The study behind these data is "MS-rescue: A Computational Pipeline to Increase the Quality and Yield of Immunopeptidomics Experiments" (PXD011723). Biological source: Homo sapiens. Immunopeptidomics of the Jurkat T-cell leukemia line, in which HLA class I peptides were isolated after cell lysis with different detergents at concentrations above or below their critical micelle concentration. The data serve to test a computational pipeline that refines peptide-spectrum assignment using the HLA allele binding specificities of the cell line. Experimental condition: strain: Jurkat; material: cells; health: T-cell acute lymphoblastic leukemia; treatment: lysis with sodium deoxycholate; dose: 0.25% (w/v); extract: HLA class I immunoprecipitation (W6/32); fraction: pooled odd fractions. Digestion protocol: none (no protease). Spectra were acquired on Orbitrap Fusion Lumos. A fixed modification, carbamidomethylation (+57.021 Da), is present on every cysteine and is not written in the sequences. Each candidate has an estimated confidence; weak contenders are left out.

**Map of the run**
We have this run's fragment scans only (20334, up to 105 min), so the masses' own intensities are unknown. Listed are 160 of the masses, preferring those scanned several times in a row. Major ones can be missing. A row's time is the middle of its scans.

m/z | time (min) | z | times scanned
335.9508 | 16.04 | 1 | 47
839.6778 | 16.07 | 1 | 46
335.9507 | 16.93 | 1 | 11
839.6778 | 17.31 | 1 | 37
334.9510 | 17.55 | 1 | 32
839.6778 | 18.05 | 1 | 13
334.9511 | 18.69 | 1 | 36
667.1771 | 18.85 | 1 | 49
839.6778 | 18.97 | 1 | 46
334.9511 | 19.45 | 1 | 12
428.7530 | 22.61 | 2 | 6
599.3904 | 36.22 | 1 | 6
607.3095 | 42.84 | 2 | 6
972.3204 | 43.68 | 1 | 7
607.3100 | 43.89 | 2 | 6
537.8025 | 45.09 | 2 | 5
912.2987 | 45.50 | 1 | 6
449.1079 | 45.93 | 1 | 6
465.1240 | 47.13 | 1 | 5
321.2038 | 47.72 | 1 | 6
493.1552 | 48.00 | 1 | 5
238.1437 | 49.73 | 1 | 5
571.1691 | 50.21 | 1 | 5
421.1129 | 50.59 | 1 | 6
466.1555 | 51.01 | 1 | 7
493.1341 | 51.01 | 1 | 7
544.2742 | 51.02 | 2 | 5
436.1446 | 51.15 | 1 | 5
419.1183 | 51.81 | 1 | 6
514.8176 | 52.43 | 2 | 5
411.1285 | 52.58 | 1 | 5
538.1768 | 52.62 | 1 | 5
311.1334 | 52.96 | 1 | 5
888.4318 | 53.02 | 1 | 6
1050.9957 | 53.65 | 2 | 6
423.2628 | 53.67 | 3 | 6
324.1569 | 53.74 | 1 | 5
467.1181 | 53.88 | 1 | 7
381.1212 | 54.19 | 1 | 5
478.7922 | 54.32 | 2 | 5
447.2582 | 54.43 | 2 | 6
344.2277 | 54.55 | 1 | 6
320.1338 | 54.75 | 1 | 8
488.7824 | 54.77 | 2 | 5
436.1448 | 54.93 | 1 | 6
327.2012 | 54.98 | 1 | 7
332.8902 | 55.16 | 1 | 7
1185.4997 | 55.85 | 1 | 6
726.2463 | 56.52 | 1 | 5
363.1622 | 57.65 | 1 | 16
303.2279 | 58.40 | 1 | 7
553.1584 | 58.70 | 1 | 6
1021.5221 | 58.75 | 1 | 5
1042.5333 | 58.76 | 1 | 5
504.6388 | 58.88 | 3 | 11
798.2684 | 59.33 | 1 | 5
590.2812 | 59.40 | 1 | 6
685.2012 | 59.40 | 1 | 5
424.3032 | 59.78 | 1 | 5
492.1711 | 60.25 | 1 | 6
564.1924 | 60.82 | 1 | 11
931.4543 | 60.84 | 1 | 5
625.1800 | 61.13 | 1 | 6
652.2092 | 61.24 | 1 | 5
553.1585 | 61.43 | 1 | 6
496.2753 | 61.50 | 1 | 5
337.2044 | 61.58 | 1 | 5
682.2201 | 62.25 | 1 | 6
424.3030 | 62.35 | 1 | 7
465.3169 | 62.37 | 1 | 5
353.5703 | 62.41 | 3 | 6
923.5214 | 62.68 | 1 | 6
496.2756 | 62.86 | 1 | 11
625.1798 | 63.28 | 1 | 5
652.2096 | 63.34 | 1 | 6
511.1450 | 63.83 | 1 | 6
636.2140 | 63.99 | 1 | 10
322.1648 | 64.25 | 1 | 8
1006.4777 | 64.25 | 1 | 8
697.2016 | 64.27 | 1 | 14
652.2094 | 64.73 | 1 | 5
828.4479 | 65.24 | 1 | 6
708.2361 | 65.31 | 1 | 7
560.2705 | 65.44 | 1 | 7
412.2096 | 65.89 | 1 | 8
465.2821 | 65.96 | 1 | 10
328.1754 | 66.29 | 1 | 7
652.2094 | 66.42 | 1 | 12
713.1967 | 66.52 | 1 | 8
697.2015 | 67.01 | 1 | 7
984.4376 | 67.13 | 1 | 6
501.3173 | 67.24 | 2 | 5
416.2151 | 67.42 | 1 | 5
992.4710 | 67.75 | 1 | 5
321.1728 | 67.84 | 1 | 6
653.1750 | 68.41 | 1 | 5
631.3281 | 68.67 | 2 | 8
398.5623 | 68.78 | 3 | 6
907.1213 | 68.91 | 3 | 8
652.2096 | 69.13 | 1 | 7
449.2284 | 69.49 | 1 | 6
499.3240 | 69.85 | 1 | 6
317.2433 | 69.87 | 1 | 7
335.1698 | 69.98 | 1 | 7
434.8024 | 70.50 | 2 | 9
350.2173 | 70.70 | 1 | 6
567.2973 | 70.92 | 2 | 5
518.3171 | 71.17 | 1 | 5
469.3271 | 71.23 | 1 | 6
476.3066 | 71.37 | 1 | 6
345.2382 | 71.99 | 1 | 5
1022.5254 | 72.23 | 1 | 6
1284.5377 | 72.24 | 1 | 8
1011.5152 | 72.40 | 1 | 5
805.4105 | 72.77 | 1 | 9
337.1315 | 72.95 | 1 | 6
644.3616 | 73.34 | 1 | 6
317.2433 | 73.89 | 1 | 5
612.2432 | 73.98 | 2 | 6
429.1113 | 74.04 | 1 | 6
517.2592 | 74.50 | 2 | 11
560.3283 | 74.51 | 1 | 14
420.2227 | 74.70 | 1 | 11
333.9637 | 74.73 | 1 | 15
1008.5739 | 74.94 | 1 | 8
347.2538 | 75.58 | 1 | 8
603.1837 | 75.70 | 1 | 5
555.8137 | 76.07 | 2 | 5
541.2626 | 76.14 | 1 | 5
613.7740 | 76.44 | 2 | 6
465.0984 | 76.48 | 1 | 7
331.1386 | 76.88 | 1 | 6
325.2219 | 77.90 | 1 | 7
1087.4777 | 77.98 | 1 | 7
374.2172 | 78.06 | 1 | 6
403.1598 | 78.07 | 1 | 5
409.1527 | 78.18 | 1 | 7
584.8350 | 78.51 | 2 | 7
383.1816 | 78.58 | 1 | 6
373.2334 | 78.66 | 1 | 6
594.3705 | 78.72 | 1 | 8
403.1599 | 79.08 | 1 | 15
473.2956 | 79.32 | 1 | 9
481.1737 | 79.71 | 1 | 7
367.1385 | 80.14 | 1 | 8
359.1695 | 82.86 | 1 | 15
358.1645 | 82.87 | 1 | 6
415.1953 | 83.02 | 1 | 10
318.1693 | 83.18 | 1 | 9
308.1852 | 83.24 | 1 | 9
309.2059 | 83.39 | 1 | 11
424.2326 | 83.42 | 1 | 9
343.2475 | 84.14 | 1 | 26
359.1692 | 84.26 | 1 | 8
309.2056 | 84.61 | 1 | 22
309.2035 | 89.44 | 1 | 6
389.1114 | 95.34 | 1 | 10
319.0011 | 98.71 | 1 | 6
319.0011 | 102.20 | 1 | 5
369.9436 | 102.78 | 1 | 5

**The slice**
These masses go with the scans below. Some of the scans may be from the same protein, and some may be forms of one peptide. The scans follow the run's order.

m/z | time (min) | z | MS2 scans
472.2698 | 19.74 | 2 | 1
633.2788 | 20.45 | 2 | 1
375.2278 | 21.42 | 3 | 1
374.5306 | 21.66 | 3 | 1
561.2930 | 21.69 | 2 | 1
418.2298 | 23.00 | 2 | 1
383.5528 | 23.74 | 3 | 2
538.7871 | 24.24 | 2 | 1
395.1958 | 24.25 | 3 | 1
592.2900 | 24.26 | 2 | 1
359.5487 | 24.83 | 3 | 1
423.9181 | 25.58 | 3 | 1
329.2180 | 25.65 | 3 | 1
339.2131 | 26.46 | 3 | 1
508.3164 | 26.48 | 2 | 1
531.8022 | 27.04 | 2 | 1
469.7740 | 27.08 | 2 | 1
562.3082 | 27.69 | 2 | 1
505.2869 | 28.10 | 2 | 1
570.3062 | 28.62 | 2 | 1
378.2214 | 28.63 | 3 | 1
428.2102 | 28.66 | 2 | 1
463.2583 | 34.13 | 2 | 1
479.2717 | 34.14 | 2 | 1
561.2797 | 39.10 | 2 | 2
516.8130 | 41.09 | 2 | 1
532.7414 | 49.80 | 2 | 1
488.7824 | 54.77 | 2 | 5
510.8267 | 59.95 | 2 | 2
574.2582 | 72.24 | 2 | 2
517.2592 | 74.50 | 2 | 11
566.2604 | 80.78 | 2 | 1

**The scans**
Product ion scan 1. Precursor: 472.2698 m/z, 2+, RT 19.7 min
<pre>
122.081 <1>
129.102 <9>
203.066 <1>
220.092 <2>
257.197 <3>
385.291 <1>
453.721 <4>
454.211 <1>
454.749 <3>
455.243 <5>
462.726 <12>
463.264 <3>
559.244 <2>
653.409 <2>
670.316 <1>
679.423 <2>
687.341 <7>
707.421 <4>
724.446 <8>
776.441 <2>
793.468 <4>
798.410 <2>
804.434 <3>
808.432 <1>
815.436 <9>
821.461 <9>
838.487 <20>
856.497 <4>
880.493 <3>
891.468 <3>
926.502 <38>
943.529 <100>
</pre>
Peptide: KKKGPNANS 0.99
What each peak is:
m/z 203.066: y(2)-17
m/z 220.092: y(2)
m/z 257.197: b(2)
m/z 385.291: b(3)
m/z 463.264: precursor-18^2
m/z 559.244: y(6)
m/z 653.409: b(6)
m/z 670.316: y(7)-17
m/z 687.341: y(7)
m/z 707.421: b(7)-17
m/z 724.446: b(7)
m/z 798.410: y(8)-17
m/z 815.436: y(8)
m/z 821.461: b(8)-17
m/z 838.487: b(8)
m/z 943.529: precursor

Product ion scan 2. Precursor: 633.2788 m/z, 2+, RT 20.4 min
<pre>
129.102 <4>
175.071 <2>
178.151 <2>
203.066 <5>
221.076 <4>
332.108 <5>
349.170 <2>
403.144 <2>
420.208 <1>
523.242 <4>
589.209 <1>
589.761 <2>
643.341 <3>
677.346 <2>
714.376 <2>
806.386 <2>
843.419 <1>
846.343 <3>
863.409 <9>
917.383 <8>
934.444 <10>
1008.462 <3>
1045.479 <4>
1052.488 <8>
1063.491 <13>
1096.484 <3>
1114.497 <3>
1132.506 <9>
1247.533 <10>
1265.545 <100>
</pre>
Peptide: SDEAGEKEAKSD 0.99
What each peak is:
m/z 175.071: a(2)
m/z 203.066: b(2)
m/z 221.076: y(2)
m/z 332.108: b(3)
m/z 349.170: y(3)
m/z 403.144: b(4)
m/z 420.208: y(4)
m/z 523.242: b(10)^2
m/z 589.209: b(6)
m/z 589.761: y(11)^2
m/z 677.346: y(6)
m/z 806.386: y(7)
m/z 846.343: b(8)
m/z 863.409: y(8)
m/z 917.383: b(9)
m/z 934.444: y(9)
m/z 1045.479: b(10)
m/z 1063.491: y(10)
m/z 1114.497: b(11)-18
m/z 1132.506: b(11)
m/z 1265.545: precursor

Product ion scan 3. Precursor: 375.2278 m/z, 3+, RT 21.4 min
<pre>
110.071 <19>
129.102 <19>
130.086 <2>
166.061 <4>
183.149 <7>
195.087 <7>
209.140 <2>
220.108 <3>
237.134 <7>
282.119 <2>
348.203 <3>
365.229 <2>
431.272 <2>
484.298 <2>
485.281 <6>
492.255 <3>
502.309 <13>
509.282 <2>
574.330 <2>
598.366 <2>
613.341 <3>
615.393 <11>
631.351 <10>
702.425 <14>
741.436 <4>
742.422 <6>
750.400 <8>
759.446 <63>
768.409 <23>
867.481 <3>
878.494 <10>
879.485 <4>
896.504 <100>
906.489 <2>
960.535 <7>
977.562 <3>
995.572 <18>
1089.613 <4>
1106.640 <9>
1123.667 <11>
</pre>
Peptide: KVHGSLARAGK 0.99
What each peak is:
m/z 110.071: H immonium
m/z 129.102: y(1)-18
m/z 130.086: y(1)-17
m/z 195.087: HG internal
m/z 209.140: VH-28 internal
m/z 237.134: VH internal
m/z 282.119: HGS internal
m/z 348.203: b(3)-17
m/z 365.229: b(3)
m/z 431.272: y(4)
m/z 485.281: y(5)-17
m/z 492.255: b(5)-17
m/z 502.309: y(5)
m/z 509.282: b(5)
m/z 598.366: y(6)-17
m/z 615.393: y(6)
m/z 702.425: y(7)
m/z 741.436: y(8)-18
m/z 742.422: y(8)-17
m/z 759.446: y(8)
m/z 878.494: y(9)-18
m/z 879.485: y(9)-17
m/z 896.504: y(9)
m/z 960.535: b(10)-17
m/z 977.562: b(10)
m/z 995.572: y(10)
m/z 1123.667: precursor

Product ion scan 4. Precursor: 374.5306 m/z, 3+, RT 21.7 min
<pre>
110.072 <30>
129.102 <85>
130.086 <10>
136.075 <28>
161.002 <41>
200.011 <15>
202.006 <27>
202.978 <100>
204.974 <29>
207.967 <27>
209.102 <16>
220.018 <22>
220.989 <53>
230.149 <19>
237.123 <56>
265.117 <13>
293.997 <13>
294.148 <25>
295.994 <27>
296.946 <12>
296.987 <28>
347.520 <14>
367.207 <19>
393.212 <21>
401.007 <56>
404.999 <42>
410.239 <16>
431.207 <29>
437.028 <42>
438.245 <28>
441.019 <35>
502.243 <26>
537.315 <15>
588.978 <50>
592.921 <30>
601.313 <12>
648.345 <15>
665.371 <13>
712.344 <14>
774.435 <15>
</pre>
Peptide: KTYQVAHM[+15.9949]K 0.99
What each peak is:
m/z 110.072: H immonium
m/z 129.102: y(1)-18
m/z 130.086: y(1)-17
m/z 136.075: Y immonium
m/z 230.149: b(2)
m/z 294.148: y(2)
m/z 367.207: y(3)-64
m/z 393.212: b(3)
m/z 431.207: y(3)
m/z 438.245: y(4)-64
m/z 502.243: y(4)
m/z 537.315: y(5)-64
m/z 601.313: y(5)
m/z 665.371: y(6)-64
m/z 712.344: y(6)-17

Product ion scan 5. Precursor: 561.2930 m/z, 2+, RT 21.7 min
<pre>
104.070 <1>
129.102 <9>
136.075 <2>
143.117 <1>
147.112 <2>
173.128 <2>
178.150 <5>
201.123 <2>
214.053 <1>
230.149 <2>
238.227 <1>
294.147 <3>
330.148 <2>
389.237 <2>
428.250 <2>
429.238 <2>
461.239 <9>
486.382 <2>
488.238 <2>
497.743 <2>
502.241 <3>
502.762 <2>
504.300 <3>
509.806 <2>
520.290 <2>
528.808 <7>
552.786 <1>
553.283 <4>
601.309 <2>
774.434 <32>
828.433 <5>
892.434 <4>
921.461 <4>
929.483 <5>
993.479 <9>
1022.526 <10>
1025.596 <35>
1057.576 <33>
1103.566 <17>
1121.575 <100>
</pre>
Same neutral mass as scan 4, at another charge and at about the same time. Shared peaks include that scan's b(2), y(2), y(4) and y(5).
Peptide: KTYQVAHM[+15.9949]K 0.90
What each peak is:
m/z 129.102: y(1)-18
m/z 136.075: Y immonium
m/z 147.112: y(1)
m/z 230.149: b(2)
m/z 294.147: y(2)
m/z 488.238: b(8)^2
m/z 502.241: y(4)
m/z 601.309: y(5)
m/z 828.433: b(7)
m/z 892.434: y(7)
m/z 929.483: y(8)-64
m/z 993.479: y(8)
m/z 1121.575: precursor

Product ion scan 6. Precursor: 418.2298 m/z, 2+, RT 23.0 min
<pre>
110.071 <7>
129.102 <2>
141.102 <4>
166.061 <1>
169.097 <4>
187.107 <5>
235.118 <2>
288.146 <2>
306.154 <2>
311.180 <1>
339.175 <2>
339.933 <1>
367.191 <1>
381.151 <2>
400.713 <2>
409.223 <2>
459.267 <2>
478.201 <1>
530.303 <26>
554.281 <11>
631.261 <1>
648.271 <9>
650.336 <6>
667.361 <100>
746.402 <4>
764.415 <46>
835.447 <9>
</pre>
Peptide: APHARNGL 0.99
What each peak is:
m/z 110.071: H immonium
m/z 141.102: a(2)
m/z 169.097: b(2)
m/z 235.118: PH internal
m/z 288.146: b(3)-18
m/z 306.154: b(3)
m/z 409.223: precursor-18^2
m/z 459.267: y(4)
m/z 530.303: y(5)
m/z 650.336: y(6)-17
m/z 667.361: y(6)
m/z 764.415: y(7)
m/z 835.447: precursor

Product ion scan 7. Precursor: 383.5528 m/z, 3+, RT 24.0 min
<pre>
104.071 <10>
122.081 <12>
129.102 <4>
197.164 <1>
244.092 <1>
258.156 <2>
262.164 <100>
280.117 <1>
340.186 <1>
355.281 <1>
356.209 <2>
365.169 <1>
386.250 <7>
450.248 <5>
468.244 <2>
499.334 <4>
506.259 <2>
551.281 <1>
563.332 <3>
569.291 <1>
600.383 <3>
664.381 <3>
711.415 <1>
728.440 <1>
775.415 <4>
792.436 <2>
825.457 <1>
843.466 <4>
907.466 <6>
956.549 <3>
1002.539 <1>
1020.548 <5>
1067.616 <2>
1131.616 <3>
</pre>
Peptide: KLDQTIM[+15.9949]RK 0.99
What each peak is:
m/z 129.102: y(1)-18
m/z 340.186: b(3)-17
m/z 386.250: y(3)-64
m/z 450.248: y(3)
m/z 468.244: b(4)-17
m/z 499.334: y(4)-64
m/z 563.332: y(4)
m/z 569.291: b(5)-17
m/z 600.383: y(5)-64
m/z 664.381: y(5)
m/z 728.440: y(6)-64
m/z 775.415: y(6)-17
m/z 792.436: y(6)
m/z 843.466: y(7)-64
m/z 907.466: y(7)
m/z 956.549: y(8)-64
m/z 1002.539: b(8)
m/z 1020.548: y(8)

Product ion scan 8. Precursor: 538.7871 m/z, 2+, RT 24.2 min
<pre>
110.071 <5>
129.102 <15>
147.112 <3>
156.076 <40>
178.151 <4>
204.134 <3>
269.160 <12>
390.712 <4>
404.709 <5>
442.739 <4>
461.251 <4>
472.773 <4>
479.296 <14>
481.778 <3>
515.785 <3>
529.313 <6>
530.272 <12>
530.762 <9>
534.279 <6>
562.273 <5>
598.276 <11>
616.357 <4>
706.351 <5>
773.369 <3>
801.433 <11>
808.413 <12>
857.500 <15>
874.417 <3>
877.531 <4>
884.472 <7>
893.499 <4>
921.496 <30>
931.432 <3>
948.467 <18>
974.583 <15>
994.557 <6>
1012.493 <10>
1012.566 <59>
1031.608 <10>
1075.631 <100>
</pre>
Peptide: KM[+15.9949]ANHPLLH 0.99
What each peak is:
m/z 110.071: H immonium
m/z 156.076: y(1)
m/z 269.160: y(2)
m/z 404.709: b(7)^2
m/z 461.251: b(8)^2
m/z 479.296: y(4)
m/z 530.272: precursor-17^2
m/z 534.279: b(5)-64
m/z 598.276: b(5)
m/z 616.357: y(5)
m/z 801.433: y(7)
m/z 808.413: b(7)
m/z 857.500: b(8)-64
m/z 884.472: y(8)-64
m/z 893.499: a(8)
m/z 921.496: b(8)
m/z 948.467: y(8)

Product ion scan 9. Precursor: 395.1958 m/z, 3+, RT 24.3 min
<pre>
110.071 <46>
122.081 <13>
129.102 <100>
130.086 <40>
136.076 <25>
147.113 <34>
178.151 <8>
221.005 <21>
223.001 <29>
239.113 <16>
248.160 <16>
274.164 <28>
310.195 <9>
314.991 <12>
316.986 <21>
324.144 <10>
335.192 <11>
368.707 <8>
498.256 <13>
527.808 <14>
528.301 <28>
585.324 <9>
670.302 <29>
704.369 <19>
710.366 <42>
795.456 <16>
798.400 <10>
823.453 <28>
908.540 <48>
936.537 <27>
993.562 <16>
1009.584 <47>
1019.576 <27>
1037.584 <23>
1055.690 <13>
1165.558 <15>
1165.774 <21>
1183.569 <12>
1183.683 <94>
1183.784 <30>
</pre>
Peptide: HTFKGDYSTK 0.99
What each peak is:
m/z 110.071: H immonium
m/z 129.102: y(1)-18
m/z 130.086: y(1)-17
m/z 136.076: Y immonium
m/z 147.113: y(1)
m/z 239.113: b(2)
m/z 248.160: y(2)
m/z 335.192: y(3)
m/z 498.256: y(4)
m/z 670.302: y(6)
m/z 798.400: y(7)
m/z 1183.569: precursor

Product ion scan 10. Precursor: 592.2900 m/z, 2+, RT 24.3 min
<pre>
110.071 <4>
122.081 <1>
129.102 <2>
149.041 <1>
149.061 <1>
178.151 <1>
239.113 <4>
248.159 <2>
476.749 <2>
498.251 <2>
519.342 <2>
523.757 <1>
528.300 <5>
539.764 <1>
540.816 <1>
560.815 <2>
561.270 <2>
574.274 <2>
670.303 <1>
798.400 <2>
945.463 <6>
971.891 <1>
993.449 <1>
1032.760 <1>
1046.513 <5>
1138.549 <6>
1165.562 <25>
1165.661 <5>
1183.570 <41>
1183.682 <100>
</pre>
The same neutral mass as scan 9, in a different charge state and at about the same time. The peaks in common include that scan's b(2), y(2), y(4), y(6) and y(7).
Peptide: HTFKGDYSTK 0.90
What each peak is:
m/z 110.071: H immonium
m/z 129.102: y(1)-18
m/z 239.113: b(2)
m/z 248.159: y(2)
m/z 498.251: y(4)
m/z 523.757: y(9)^2
m/z 670.303: y(6)
m/z 798.400: y(7)
m/z 945.463: y(8)
m/z 1046.513: y(9)
m/z 1183.570: precursor

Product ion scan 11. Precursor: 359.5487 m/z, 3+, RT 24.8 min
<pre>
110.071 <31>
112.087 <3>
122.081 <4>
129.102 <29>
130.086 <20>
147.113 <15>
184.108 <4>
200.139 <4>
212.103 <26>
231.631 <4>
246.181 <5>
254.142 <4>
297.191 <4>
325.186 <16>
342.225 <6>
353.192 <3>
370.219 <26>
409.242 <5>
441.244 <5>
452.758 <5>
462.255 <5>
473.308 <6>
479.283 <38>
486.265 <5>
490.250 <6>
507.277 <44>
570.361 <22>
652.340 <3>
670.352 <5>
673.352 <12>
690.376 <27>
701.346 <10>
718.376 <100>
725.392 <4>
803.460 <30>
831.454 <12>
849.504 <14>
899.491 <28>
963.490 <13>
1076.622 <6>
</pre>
Peptide: RVNHPNIVK 0.99
What each peak is:
m/z 110.071: H immonium
m/z 112.087: R-17 immonium
m/z 129.102: y(1)-18
m/z 130.086: y(1)-17
m/z 147.113: y(1)
m/z 184.108: PN-28 internal
m/z 212.103: PN internal
m/z 246.181: y(2)
m/z 254.142: b(4)^2
m/z 325.186: PNI internal
m/z 342.225: a(3)
m/z 353.192: b(3)-17
m/z 370.219: b(3)
m/z 473.308: y(4)
m/z 479.283: a(4)
m/z 490.250: b(4)-17
m/z 507.277: b(4)
m/z 570.361: y(5)
m/z 690.376: a(6)
m/z 701.346: b(6)-17
m/z 718.376: b(6)
m/z 803.460: a(7)
m/z 831.454: b(7)

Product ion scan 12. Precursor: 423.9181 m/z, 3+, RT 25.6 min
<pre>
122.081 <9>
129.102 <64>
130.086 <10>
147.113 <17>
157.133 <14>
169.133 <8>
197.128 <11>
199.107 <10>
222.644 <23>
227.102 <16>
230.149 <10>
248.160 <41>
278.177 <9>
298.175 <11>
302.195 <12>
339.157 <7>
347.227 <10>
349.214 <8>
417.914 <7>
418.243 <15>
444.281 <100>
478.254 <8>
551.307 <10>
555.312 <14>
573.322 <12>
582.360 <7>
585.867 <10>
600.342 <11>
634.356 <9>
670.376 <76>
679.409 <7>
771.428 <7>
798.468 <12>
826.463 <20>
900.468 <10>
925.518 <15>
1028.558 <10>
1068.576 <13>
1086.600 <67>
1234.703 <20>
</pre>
Peptide: KLKETPEPVTK 0.99
What each peak is:
m/z 129.102: y(1)-18
m/z 130.086: y(1)-17
m/z 147.113: y(1)
m/z 169.133: PV-28 internal
m/z 197.128: PV internal
m/z 199.107: TP internal
m/z 222.644: y(4)^2
m/z 227.102: PE internal
m/z 230.149: y(2)-18
m/z 248.160: y(2)
m/z 298.175: PVT internal
m/z 347.227: y(3)
m/z 349.214: b(6)^2
m/z 417.914: precursor-18^3
m/z 418.243: precursor-17^3
m/z 444.281: y(4)
m/z 555.312: y(5)-18
m/z 573.322: y(5)
m/z 582.360: b(5)-18
m/z 670.376: y(6)
m/z 679.409: b(6)-18
m/z 771.428: y(7)
m/z 798.468: a(7)
m/z 826.463: b(7)
m/z 900.468: y(8)
m/z 1028.558: y(9)

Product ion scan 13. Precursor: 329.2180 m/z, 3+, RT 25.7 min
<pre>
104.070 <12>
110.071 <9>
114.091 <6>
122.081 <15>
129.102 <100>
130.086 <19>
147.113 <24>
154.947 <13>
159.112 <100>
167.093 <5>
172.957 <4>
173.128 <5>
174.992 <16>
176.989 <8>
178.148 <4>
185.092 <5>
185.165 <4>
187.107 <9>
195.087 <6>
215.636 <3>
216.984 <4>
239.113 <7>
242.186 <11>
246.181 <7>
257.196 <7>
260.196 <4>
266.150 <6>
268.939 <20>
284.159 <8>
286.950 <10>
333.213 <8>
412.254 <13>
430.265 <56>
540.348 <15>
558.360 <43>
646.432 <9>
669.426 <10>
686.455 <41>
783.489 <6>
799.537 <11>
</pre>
Peptide: SVLKKPSVK 0.99
What each peak is:
m/z 129.102: y(1)-18
m/z 130.086: y(1)-17
m/z 147.113: y(1)
m/z 159.112: a(2)
m/z 185.092: PS internal
m/z 187.107: b(2)
m/z 215.636: y(4)^2
m/z 242.186: LK internal
m/z 246.181: y(2)
m/z 257.196: KK internal
m/z 266.150: PSV-18 internal
m/z 284.159: PSV internal
m/z 333.213: y(3)
m/z 412.254: y(4)-18
m/z 430.265: y(4)
m/z 540.348: y(5)-18
m/z 558.360: y(5)
m/z 669.426: y(6)-17
m/z 686.455: y(6)
m/z 799.537: y(7)

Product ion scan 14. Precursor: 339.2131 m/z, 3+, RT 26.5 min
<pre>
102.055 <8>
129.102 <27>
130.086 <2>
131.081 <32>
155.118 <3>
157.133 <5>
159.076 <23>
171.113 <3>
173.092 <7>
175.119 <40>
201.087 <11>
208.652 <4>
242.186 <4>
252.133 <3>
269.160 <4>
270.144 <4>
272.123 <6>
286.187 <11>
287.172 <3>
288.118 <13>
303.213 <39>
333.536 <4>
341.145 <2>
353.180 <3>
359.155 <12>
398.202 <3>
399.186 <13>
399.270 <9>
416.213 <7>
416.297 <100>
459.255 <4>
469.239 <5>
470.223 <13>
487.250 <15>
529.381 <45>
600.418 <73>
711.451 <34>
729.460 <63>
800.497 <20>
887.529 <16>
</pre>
Peptide: KSAEAILKR 0.99
What each peak is:
m/z 102.055: E immonium
m/z 131.081: SA-28 internal
m/z 159.076: SA internal
m/z 173.092: AE-28 internal
m/z 175.119: y(1)
m/z 201.087: AE internal
m/z 208.652: y(3)^2
m/z 242.186: LK internal
m/z 269.160: b(3)-18
m/z 270.144: b(3)-17
m/z 272.123: AEA internal
m/z 286.187: y(2)-17
m/z 287.172: b(3)
m/z 288.118: SAE internal
m/z 303.213: y(2)
m/z 333.536: precursor-17^3
m/z 359.155: SAEA internal
m/z 398.202: b(4)-18
m/z 399.186: b(4)-17
m/z 399.270: y(3)-17
m/z 416.213: b(4)
m/z 416.297: y(3)
m/z 459.255: a(5)
m/z 469.239: b(5)-18
m/z 470.223: b(5)-17
m/z 487.250: b(5)
m/z 529.381: y(4)
m/z 600.418: y(5)
m/z 711.451: y(6)-18
m/z 729.460: y(6)
m/z 800.497: y(7)
m/z 887.529: y(8)

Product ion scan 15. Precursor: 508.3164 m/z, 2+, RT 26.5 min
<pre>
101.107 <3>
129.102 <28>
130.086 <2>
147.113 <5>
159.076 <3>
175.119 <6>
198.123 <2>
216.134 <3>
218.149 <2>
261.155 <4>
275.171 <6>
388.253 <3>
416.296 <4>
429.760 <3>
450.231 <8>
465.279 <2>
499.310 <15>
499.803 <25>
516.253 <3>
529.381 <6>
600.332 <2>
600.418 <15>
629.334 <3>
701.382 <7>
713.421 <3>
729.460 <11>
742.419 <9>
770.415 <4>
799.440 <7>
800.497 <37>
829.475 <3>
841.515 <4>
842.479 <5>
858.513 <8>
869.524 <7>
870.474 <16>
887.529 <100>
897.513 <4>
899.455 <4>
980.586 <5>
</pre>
Same neutral mass as scan 14, at another charge and at about the same time. The peaks in common include that scan's y(1), y(3), y(4), y(5), y(6), y(7) and y(8).
Peptide: KSAEAILKR 0.99
What each peak is:
m/z 101.107: a(1)
m/z 175.119: y(1)
m/z 198.123: b(2)-18
m/z 216.134: b(2)
m/z 416.296: y(3)
m/z 499.310: precursor-18^2
m/z 499.803: precursor-17^2
m/z 529.381: y(4)
m/z 600.332: b(6)
m/z 600.418: y(5)
m/z 713.421: b(7)
m/z 729.460: y(6)
m/z 800.497: y(7)
m/z 841.515: b(8)
m/z 869.524: y(8)-18
m/z 887.529: y(8)
Looks chimeric with: SASNRIIGAK [z=2] - y(1) 147.113, b(2) 159.076, y(2) 218.149, y(3) 275.171, y(4) 388.253, b(5) 516.253, b(6) 629.334, b(7) 742.419, b(8) 799.440, y(8) 858.513, b(9) 870.474

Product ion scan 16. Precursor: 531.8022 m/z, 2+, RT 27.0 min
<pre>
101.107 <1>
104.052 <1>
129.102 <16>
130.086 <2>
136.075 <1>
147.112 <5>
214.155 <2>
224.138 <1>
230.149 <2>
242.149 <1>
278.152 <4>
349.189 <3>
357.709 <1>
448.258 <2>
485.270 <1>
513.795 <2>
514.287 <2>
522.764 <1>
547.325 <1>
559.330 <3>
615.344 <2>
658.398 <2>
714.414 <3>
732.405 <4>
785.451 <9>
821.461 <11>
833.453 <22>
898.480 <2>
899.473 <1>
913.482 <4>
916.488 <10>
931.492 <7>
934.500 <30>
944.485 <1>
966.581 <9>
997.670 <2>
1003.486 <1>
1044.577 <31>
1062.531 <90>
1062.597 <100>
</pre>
Peptide: KTTGQVVAMK 0.99
What each peak is:
m/z 101.107: a(1)
m/z 104.052: M immonium
m/z 129.102: y(1)-18
m/z 130.086: y(1)-17
m/z 147.112: y(1)
m/z 230.149: b(2)
m/z 278.152: y(2)
m/z 349.189: y(3)
m/z 357.709: b(7)^2
m/z 448.258: y(4)
m/z 547.325: y(5)
m/z 615.344: b(6)
m/z 714.414: b(7)
m/z 732.405: y(7)
m/z 785.451: b(8)
m/z 833.453: y(8)
m/z 898.480: b(9)-18
m/z 916.488: b(9)
m/z 934.500: y(9)
m/z 1062.597: precursor

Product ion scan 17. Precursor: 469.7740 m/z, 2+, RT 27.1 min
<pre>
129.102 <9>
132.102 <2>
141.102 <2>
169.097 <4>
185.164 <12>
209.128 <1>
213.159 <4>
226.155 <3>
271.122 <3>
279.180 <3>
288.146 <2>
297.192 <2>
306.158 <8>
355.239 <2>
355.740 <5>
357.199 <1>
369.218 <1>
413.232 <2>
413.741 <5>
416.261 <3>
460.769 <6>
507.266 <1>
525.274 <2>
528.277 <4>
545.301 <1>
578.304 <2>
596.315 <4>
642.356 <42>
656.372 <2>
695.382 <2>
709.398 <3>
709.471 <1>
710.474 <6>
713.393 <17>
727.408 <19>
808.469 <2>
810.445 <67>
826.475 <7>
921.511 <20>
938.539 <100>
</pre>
Peptide: KPAPEARGL 0.99
What each peak is:
m/z 132.102: y(1)
m/z 141.102: PA-28 internal
m/z 169.097: PA internal
m/z 209.128: b(2)-17
m/z 226.155: b(2)
m/z 279.180: b(3)-18
m/z 297.192: b(3)
m/z 357.199: y(7)^2
m/z 416.261: y(4)
m/z 460.769: precursor-18^2
m/z 528.277: y(5)-17
m/z 545.301: y(5)
m/z 642.356: y(6)
m/z 695.382: y(7)-18
m/z 713.393: y(7)
m/z 810.445: y(8)
m/z 938.539: precursor

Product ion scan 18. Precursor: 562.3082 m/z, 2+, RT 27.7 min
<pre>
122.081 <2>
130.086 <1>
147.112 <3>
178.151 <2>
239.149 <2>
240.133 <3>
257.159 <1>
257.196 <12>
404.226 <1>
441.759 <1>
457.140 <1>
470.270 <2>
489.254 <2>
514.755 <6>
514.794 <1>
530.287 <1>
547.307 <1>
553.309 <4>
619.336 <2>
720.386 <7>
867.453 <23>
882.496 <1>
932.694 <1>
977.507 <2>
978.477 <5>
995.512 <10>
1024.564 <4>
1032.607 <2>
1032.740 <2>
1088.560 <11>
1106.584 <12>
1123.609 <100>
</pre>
Peptide: KQFTTSGNLK 0.99
What each peak is:
m/z 130.086: y(1)-17
m/z 147.112: y(1)
m/z 239.149: b(2)-18
m/z 240.133: b(2)-17
m/z 257.159: b(2)
m/z 404.226: b(3)
m/z 489.254: b(9)^2
m/z 619.336: y(6)
m/z 720.386: y(7)
m/z 867.453: y(8)
m/z 977.507: b(9)
m/z 978.477: y(9)-17
m/z 995.512: y(9)
m/z 1123.609: precursor

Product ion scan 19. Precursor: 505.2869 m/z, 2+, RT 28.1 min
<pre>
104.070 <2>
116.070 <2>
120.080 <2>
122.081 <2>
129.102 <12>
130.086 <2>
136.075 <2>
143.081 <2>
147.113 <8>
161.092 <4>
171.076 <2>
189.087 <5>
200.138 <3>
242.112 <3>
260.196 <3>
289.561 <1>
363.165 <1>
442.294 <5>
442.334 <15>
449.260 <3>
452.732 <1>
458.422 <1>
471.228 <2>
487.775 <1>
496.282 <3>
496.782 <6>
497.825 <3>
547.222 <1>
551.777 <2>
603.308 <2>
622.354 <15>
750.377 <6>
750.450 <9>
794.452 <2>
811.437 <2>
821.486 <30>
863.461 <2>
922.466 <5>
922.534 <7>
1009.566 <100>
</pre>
Peptide: STAKSQFLK 0.99
What each peak is:
m/z 120.080: F immonium
m/z 129.102: y(1)-18
m/z 130.086: y(1)-17
m/z 147.113: y(1)
m/z 161.092: a(2)
m/z 171.076: b(2)-18
m/z 189.087: b(2)
m/z 242.112: b(3)-18
m/z 260.196: y(2)
m/z 363.165: SQF internal
m/z 496.282: precursor-18^2
m/z 603.308: b(6)
m/z 622.354: y(5)
m/z 750.377: b(7)
m/z 750.450: y(6)
m/z 821.486: y(7)
m/z 863.461: b(8)
m/z 922.534: y(8)
m/z 1009.566: precursor

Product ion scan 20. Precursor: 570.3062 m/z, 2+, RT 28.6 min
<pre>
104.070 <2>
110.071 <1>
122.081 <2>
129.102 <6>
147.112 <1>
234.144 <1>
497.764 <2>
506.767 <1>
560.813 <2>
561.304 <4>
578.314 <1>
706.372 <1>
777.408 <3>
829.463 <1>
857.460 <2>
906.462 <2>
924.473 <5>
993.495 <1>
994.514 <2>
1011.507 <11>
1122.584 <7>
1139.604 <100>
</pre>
Peptide: KSFAQSSGLSK 0.99
What each peak is:
m/z 129.102: y(1)-18
m/z 147.112: y(1)
m/z 234.144: y(2)
m/z 561.304: precursor-18^2
m/z 578.314: y(6)
m/z 706.372: y(7)
m/z 777.408: y(8)
m/z 906.462: b(9)
m/z 924.473: y(9)
m/z 993.495: b(10)
m/z 1011.507: y(10)
m/z 1139.604: precursor

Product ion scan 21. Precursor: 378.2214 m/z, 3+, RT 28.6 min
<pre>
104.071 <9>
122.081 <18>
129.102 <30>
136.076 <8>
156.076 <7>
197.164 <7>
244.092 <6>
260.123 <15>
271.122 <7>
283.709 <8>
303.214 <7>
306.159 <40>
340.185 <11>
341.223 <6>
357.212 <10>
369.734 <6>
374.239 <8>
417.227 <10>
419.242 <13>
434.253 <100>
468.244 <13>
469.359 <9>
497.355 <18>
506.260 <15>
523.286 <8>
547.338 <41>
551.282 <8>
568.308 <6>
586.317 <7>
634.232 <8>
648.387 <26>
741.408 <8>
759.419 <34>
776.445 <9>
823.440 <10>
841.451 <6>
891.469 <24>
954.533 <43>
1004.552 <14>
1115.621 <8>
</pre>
Relative to scan 7, this peptide measures about 15.99 Da lighter. Moved by the same mass: that scan's y(3) to 434.253, y(4) to 547.338, y(5) to 648.387, y(6) to 776.445, y(7) to 891.469.
Peptide: KLDQTIMRK 0.99
What each peak is:
m/z 129.102: y(1)-18
m/z 244.092: DQ internal
m/z 303.214: y(2)
m/z 340.185: b(3)-17
m/z 357.212: b(3)
m/z 417.227: y(3)-17
m/z 434.253: y(3)
m/z 468.244: b(4)-17
m/z 547.338: y(4)
m/z 568.308: b(5)-18
m/z 586.317: b(5)
m/z 648.387: y(5)
m/z 759.419: y(6)-17
m/z 776.445: y(6)
m/z 891.469: y(7)
m/z 1004.552: y(8)

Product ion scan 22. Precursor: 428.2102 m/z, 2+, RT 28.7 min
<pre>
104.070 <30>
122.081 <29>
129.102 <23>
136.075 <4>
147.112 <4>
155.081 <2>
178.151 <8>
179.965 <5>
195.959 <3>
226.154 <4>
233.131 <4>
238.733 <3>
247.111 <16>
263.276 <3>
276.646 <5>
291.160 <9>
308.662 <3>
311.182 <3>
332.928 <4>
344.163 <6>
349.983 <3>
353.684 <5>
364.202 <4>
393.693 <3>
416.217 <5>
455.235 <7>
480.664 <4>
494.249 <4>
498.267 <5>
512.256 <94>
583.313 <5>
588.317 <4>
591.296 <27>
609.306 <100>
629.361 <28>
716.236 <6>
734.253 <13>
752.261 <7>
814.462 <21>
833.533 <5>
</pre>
Peptide: GPRGSGPPM 0.99
What each peak is:
m/z 155.081: b(2)
m/z 247.111: y(2)
m/z 311.182: b(3)
m/z 344.163: y(3)
m/z 353.684: b(8)^2
m/z 455.235: b(5)
m/z 494.249: b(6)-18
m/z 512.256: b(6)
m/z 591.296: b(7)-18
m/z 609.306: b(7)

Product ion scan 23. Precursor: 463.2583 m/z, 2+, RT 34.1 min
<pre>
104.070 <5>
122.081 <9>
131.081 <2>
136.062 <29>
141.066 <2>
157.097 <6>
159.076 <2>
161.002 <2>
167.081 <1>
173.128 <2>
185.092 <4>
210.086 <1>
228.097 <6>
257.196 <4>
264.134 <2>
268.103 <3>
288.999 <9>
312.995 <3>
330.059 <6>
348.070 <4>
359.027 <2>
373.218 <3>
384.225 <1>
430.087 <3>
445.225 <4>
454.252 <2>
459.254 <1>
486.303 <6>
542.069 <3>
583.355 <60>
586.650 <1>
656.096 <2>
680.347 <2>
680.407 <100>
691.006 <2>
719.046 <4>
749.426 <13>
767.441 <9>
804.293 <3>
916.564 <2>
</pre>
Peptide: GTSPPLTPR 0.99
What each peak is:
m/z 131.081: a(2)
m/z 141.066: b(2)-18
m/z 157.097: SP-28 internal
m/z 159.076: b(2)
m/z 167.081: SP-18 internal
m/z 185.092: SP internal
m/z 228.097: b(3)-18
m/z 373.218: y(3)
m/z 384.225: y(7)^2
m/z 454.252: precursor-18^2
m/z 486.303: y(4)
m/z 583.355: y(5)
m/z 680.407: y(6)
m/z 749.426: y(7)-18
m/z 767.441: y(7)

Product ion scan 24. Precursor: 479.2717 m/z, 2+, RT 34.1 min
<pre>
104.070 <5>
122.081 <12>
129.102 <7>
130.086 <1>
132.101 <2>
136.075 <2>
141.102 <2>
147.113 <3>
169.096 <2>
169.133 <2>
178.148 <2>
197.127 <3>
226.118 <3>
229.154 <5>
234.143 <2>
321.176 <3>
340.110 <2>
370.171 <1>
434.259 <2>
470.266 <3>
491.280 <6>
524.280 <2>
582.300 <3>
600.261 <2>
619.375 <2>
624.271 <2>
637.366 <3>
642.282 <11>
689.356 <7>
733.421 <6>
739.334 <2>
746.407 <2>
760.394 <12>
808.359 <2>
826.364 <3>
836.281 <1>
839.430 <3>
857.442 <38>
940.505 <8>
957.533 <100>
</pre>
Peptide: [-17.0265]-QLNKGLSSK 0.90
What each peak is:
m/z 129.102: y(1)-18
m/z 130.086: y(1)-17
m/z 147.113: y(1)
m/z 197.127: a(2)
m/z 234.143: y(2)
m/z 321.176: y(3)
m/z 434.259: y(4)
m/z 470.266: precursor-18^2
m/z 491.280: y(5)
m/z 524.280: b(5)
m/z 619.375: y(6)
m/z 637.366: b(6)
m/z 733.421: y(7)
m/z 957.533: precursor

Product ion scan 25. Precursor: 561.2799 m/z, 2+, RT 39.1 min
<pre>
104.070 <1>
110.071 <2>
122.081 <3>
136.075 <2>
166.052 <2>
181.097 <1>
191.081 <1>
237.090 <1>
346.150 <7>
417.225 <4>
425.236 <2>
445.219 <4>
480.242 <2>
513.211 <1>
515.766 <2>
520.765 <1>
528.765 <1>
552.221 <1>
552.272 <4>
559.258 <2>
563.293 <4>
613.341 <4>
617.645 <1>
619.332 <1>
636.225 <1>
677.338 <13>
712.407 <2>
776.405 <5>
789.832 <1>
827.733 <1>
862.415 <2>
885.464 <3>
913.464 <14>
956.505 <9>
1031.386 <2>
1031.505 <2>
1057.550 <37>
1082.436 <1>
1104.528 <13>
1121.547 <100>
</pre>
Peptide: [-17.0265]-QPHVNGRLAM[+15.9949] 0.99
What each peak is:
m/z 110.071: H immonium
m/z 166.052: y(1)
m/z 181.097: a(2)
m/z 191.081: b(2)-18
m/z 237.090: y(2)
m/z 346.150: b(3)
m/z 417.225: a(4)
m/z 445.219: b(4)
m/z 552.272: precursor-18^2
m/z 559.258: b(5)
m/z 563.293: y(5)
m/z 613.341: y(6)-64
m/z 677.338: y(6)
m/z 712.407: y(7)-64
m/z 776.405: y(7)
m/z 885.464: b(8)
m/z 913.464: y(8)
m/z 956.505: b(9)
m/z 1121.547: precursor

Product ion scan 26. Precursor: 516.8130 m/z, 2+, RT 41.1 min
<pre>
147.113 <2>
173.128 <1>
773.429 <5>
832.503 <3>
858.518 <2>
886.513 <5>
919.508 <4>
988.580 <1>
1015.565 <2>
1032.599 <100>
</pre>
Peptide: TVFRTPAIK 0.90
What each peak is:
m/z 147.113: y(1)
m/z 173.128: a(2)
m/z 773.429: b(7)
m/z 832.503: y(7)
m/z 858.518: a(8)
m/z 886.513: b(8)

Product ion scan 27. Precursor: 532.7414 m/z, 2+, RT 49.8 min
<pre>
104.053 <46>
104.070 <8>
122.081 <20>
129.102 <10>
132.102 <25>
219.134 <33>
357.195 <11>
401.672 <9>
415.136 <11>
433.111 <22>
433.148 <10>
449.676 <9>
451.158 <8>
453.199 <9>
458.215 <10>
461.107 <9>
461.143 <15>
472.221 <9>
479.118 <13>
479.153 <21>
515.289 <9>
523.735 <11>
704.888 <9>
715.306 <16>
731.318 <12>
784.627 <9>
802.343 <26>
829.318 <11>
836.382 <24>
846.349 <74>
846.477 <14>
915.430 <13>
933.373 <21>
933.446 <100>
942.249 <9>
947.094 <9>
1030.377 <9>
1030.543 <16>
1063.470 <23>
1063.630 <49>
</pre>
Peptide: MPKMDQDSL 0.99
What each peak is:
m/z 104.053: M immonium
m/z 132.102: y(1)
m/z 219.134: y(2)
m/z 357.195: b(3)
m/z 458.215: y(8)-18^2
m/z 472.221: PKMD internal
m/z 523.735: precursor-18^2
m/z 715.306: PKMDQD internal
m/z 731.318: b(6)
m/z 829.318: b(7)-17
m/z 836.382: y(7)
m/z 846.349: b(7)
m/z 915.430: y(8)-18
m/z 933.373: b(8)

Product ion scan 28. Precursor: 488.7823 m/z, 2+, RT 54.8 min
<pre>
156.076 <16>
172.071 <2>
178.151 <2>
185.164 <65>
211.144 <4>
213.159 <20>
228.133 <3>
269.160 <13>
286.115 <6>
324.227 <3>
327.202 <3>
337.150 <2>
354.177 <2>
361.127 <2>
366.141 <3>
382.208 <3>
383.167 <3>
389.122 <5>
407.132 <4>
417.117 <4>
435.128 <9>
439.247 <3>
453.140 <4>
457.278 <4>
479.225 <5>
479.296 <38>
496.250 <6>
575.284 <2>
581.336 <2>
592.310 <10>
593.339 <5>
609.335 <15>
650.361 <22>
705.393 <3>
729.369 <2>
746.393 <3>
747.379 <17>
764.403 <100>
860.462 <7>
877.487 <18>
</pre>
Peptide: VLNGNPLLH 0.99
What each peak is:
m/z 156.076: y(1)
m/z 172.071: NG internal
m/z 185.164: a(2)
m/z 211.144: PL internal
m/z 213.159: b(2)
m/z 228.133: LN internal
m/z 269.160: y(2)
m/z 286.115: NGN internal
m/z 324.227: PLL internal
m/z 327.202: b(3)
m/z 382.208: GNPL internal
m/z 383.167: NGNP internal
m/z 439.247: y(8)^2
m/z 479.296: y(4)
m/z 593.339: y(5)
m/z 650.361: y(6)
m/z 747.379: y(7)-17
m/z 764.403: y(7)
m/z 860.462: y(8)-17
m/z 877.487: y(8)

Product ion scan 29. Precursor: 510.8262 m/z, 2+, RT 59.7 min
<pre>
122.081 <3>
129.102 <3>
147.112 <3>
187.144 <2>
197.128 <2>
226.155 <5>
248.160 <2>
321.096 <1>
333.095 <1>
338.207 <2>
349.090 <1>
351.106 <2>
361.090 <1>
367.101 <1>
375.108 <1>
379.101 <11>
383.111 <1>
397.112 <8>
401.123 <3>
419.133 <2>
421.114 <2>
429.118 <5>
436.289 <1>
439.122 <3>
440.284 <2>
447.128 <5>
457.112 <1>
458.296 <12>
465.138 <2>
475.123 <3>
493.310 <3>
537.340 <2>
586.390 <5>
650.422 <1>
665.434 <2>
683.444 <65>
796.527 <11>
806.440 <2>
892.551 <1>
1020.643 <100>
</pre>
Peptide: [-17.0265]-QILPKPLTK 0.99
What each peak is:
m/z 129.102: y(1)-18
m/z 147.112: y(1)
m/z 197.128: a(2)
m/z 248.160: y(2)
m/z 338.207: b(3)
m/z 436.289: LPKP internal
m/z 440.284: y(4)-18
m/z 458.296: y(4)
m/z 537.340: PKPLT internal
m/z 586.390: y(5)
m/z 665.434: y(6)-18
m/z 683.444: y(6)
m/z 796.527: y(7)
m/z 1020.643: precursor

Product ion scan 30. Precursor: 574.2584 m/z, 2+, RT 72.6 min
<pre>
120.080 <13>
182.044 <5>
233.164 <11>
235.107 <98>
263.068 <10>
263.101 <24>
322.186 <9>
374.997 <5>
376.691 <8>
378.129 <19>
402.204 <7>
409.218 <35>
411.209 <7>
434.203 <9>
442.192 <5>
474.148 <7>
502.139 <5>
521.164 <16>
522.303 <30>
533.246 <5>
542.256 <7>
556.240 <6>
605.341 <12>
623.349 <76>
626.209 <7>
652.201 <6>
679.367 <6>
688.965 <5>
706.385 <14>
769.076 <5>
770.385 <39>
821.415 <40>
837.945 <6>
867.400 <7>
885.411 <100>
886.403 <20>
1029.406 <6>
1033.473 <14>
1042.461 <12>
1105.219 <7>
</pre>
Peptide: DFDM[+15.9949]TLSRF 0.99
What each peak is:
m/z 120.080: F immonium
m/z 235.107: a(2)
m/z 263.068: DM[+15.9949] internal
m/z 263.101: b(2)
m/z 322.186: y(2)
m/z 376.691: y(6)-18^2
m/z 378.129: b(3)
m/z 409.218: y(3)
m/z 434.203: y(7)-18^2
m/z 522.303: y(4)
m/z 542.256: precursor-64^2
m/z 605.341: y(5)-18
m/z 623.349: y(5)
m/z 626.209: b(5)
m/z 706.385: y(6)-64
m/z 770.385: y(6)
m/z 821.415: y(7)-64
m/z 867.400: y(7)-18
m/z 885.411: y(7)

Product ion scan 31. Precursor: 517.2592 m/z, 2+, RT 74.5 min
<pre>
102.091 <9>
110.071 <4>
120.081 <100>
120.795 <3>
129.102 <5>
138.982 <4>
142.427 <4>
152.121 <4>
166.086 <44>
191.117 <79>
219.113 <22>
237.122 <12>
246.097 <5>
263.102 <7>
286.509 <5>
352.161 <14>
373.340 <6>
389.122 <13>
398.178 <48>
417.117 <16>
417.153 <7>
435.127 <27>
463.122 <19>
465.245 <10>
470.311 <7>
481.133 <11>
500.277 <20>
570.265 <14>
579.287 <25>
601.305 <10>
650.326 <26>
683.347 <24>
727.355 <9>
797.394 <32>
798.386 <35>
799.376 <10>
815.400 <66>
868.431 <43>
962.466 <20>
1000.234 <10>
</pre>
Peptide: AFDVHLNAF 0.99
What each peak is:
m/z 110.071: H immonium
m/z 120.081: F immonium
m/z 166.086: y(1)
m/z 191.117: a(2)
m/z 219.113: b(2)
m/z 237.122: y(2)
m/z 263.102: FD internal
m/z 352.161: DVH internal
m/z 465.245: DVHL internal
m/z 570.265: b(5)
m/z 601.305: y(5)
m/z 683.347: b(6)
m/z 797.394: b(7)
m/z 798.386: y(7)-17
m/z 815.400: y(7)
m/z 868.431: b(8)
m/z 962.466: y(8)

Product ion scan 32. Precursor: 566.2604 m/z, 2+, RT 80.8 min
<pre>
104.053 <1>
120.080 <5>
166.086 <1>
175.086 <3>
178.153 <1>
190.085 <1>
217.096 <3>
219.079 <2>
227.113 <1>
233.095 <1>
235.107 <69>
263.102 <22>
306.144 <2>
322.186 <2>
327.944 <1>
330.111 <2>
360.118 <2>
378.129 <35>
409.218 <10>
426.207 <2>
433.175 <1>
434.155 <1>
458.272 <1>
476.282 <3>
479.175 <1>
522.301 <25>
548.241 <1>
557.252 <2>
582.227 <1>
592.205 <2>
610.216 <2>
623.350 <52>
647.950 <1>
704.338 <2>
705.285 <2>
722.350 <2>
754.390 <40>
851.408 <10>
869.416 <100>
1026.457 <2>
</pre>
Against scan 30, the neutral mass is about 16.00 Da lighter. Recurring here: scan 30's b(2), b(3), y(2), y(3), y(4) and y(5). Moved by the same mass: scan 30's b(5) to 610.216, y(6) to 754.390, y(7) to 869.416.
Peptide: DFDMTLSRF 0.99
What each peak is:
m/z 104.053: M immonium
m/z 120.080: F immonium
m/z 166.086: y(1)
m/z 233.095: MT internal
m/z 235.107: a(2)
m/z 263.102: b(2)
m/z 322.186: y(2)
m/z 360.118: b(3)-18
m/z 378.129: b(3)
m/z 409.218: y(3)
m/z 426.207: y(7)-18^2
m/z 458.272: TLSR internal
m/z 522.301: y(4)
m/z 557.252: precursor-18^2
m/z 592.205: b(5)-18
m/z 610.216: b(5)
m/z 623.350: y(5)
m/z 705.285: b(6)-18
m/z 754.390: y(6)
m/z 851.408: y(7)-18
m/z 869.416: y(7)

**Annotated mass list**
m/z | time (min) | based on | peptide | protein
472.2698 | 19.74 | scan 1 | KKKGPNANS | FAU
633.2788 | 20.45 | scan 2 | SDEAGEKEAKSD | HMGN1
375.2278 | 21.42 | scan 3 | KVHGSLARAGK | FAU
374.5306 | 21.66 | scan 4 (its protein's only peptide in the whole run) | KTYQVAHM[+15.9949]K | ABCC1 (rests on one peptide)
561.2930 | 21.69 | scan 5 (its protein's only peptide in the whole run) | KTYQVAHM[+15.9949]K | ABCC1 (rests on one peptide)
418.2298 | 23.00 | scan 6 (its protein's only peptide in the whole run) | APHARNGL | IKZF1 (rests on one peptide)
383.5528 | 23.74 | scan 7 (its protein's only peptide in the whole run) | KLDQTIM[+15.9949]RK | SMARCD1 (or a close relative) (rests on one peptide)
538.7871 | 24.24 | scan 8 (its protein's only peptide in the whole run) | KM[+15.9949]ANHPLLH | SMARCAD1 (rests on one peptide)
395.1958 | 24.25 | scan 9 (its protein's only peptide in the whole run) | HTFKGDYSTK | NECTIN1 (rests on one peptide)
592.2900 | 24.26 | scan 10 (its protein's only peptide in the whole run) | HTFKGDYSTK | NECTIN1 (rests on one peptide)
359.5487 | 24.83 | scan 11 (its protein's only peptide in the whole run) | RVNHPNIVK | MAP3K7 (rests on one peptide)
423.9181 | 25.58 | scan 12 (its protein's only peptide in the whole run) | KLKETPEPVTK | C3orf38 (rests on one peptide)
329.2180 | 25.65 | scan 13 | SVLKKPSVK | CDCA2
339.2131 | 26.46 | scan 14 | KSAEAILKR | ANKFY1
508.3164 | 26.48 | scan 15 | KSAEAILKR | ANKFY1
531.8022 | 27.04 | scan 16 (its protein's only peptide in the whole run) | KTTGQVVAMK | CDK1 (rests on one peptide)
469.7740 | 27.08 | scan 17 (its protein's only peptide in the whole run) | KPAPEARGL | CEBPE (rests on one peptide)
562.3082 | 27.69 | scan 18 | KQFTTSGNLK | ZBTB17
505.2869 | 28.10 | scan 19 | STAKSQFLK | MCM6
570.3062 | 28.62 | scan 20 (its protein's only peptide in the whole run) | KSFAQSSGLSK | ZKSCAN3 (rests on one peptide)
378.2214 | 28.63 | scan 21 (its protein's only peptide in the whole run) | KLDQTIMRK | SMARCD1 (or a close relative) (rests on one peptide)
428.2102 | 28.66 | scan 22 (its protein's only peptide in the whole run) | GPRGSGPPM | PRRC2A (rests on one peptide)
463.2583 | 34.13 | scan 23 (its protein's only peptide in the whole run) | GTSPPLTPR | ZNF48 (rests on one peptide)
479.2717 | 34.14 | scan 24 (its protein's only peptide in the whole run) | [-17.0265]-QLNKGLSSK | TBC1D5 (rests on one peptide)
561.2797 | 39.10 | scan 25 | [-17.0265]-QPHVNGRLAM[+15.9949] | PPM1K
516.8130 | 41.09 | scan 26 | TVFRTPAIK | MYB
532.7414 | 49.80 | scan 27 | MPKMDQDSL | FDFT1
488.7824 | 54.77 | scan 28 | VLNGNPLLH | FLII
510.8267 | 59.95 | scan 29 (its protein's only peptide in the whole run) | [-17.0265]-QILPKPLTK | ASXL2 (rests on one peptide)
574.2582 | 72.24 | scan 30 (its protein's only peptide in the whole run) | DFDM[+15.9949]TLSRF | NT5C3A (or a close relative) (rests on one peptide)
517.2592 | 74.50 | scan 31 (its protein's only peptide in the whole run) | AFDVHLNAF | UNC50 (rests on one peptide)
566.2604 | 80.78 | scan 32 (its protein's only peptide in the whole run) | DFDMTLSRF | NT5C3A (or a close relative) (rests on one peptide)

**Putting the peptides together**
- Scans 1 and 3: 2 peptides of Ubiquitin-like FUBI-ribosomal protein eS30 fusion protein (FAU, P62861). These scans cover residues 75-85 and 125-133 of its 133 residues.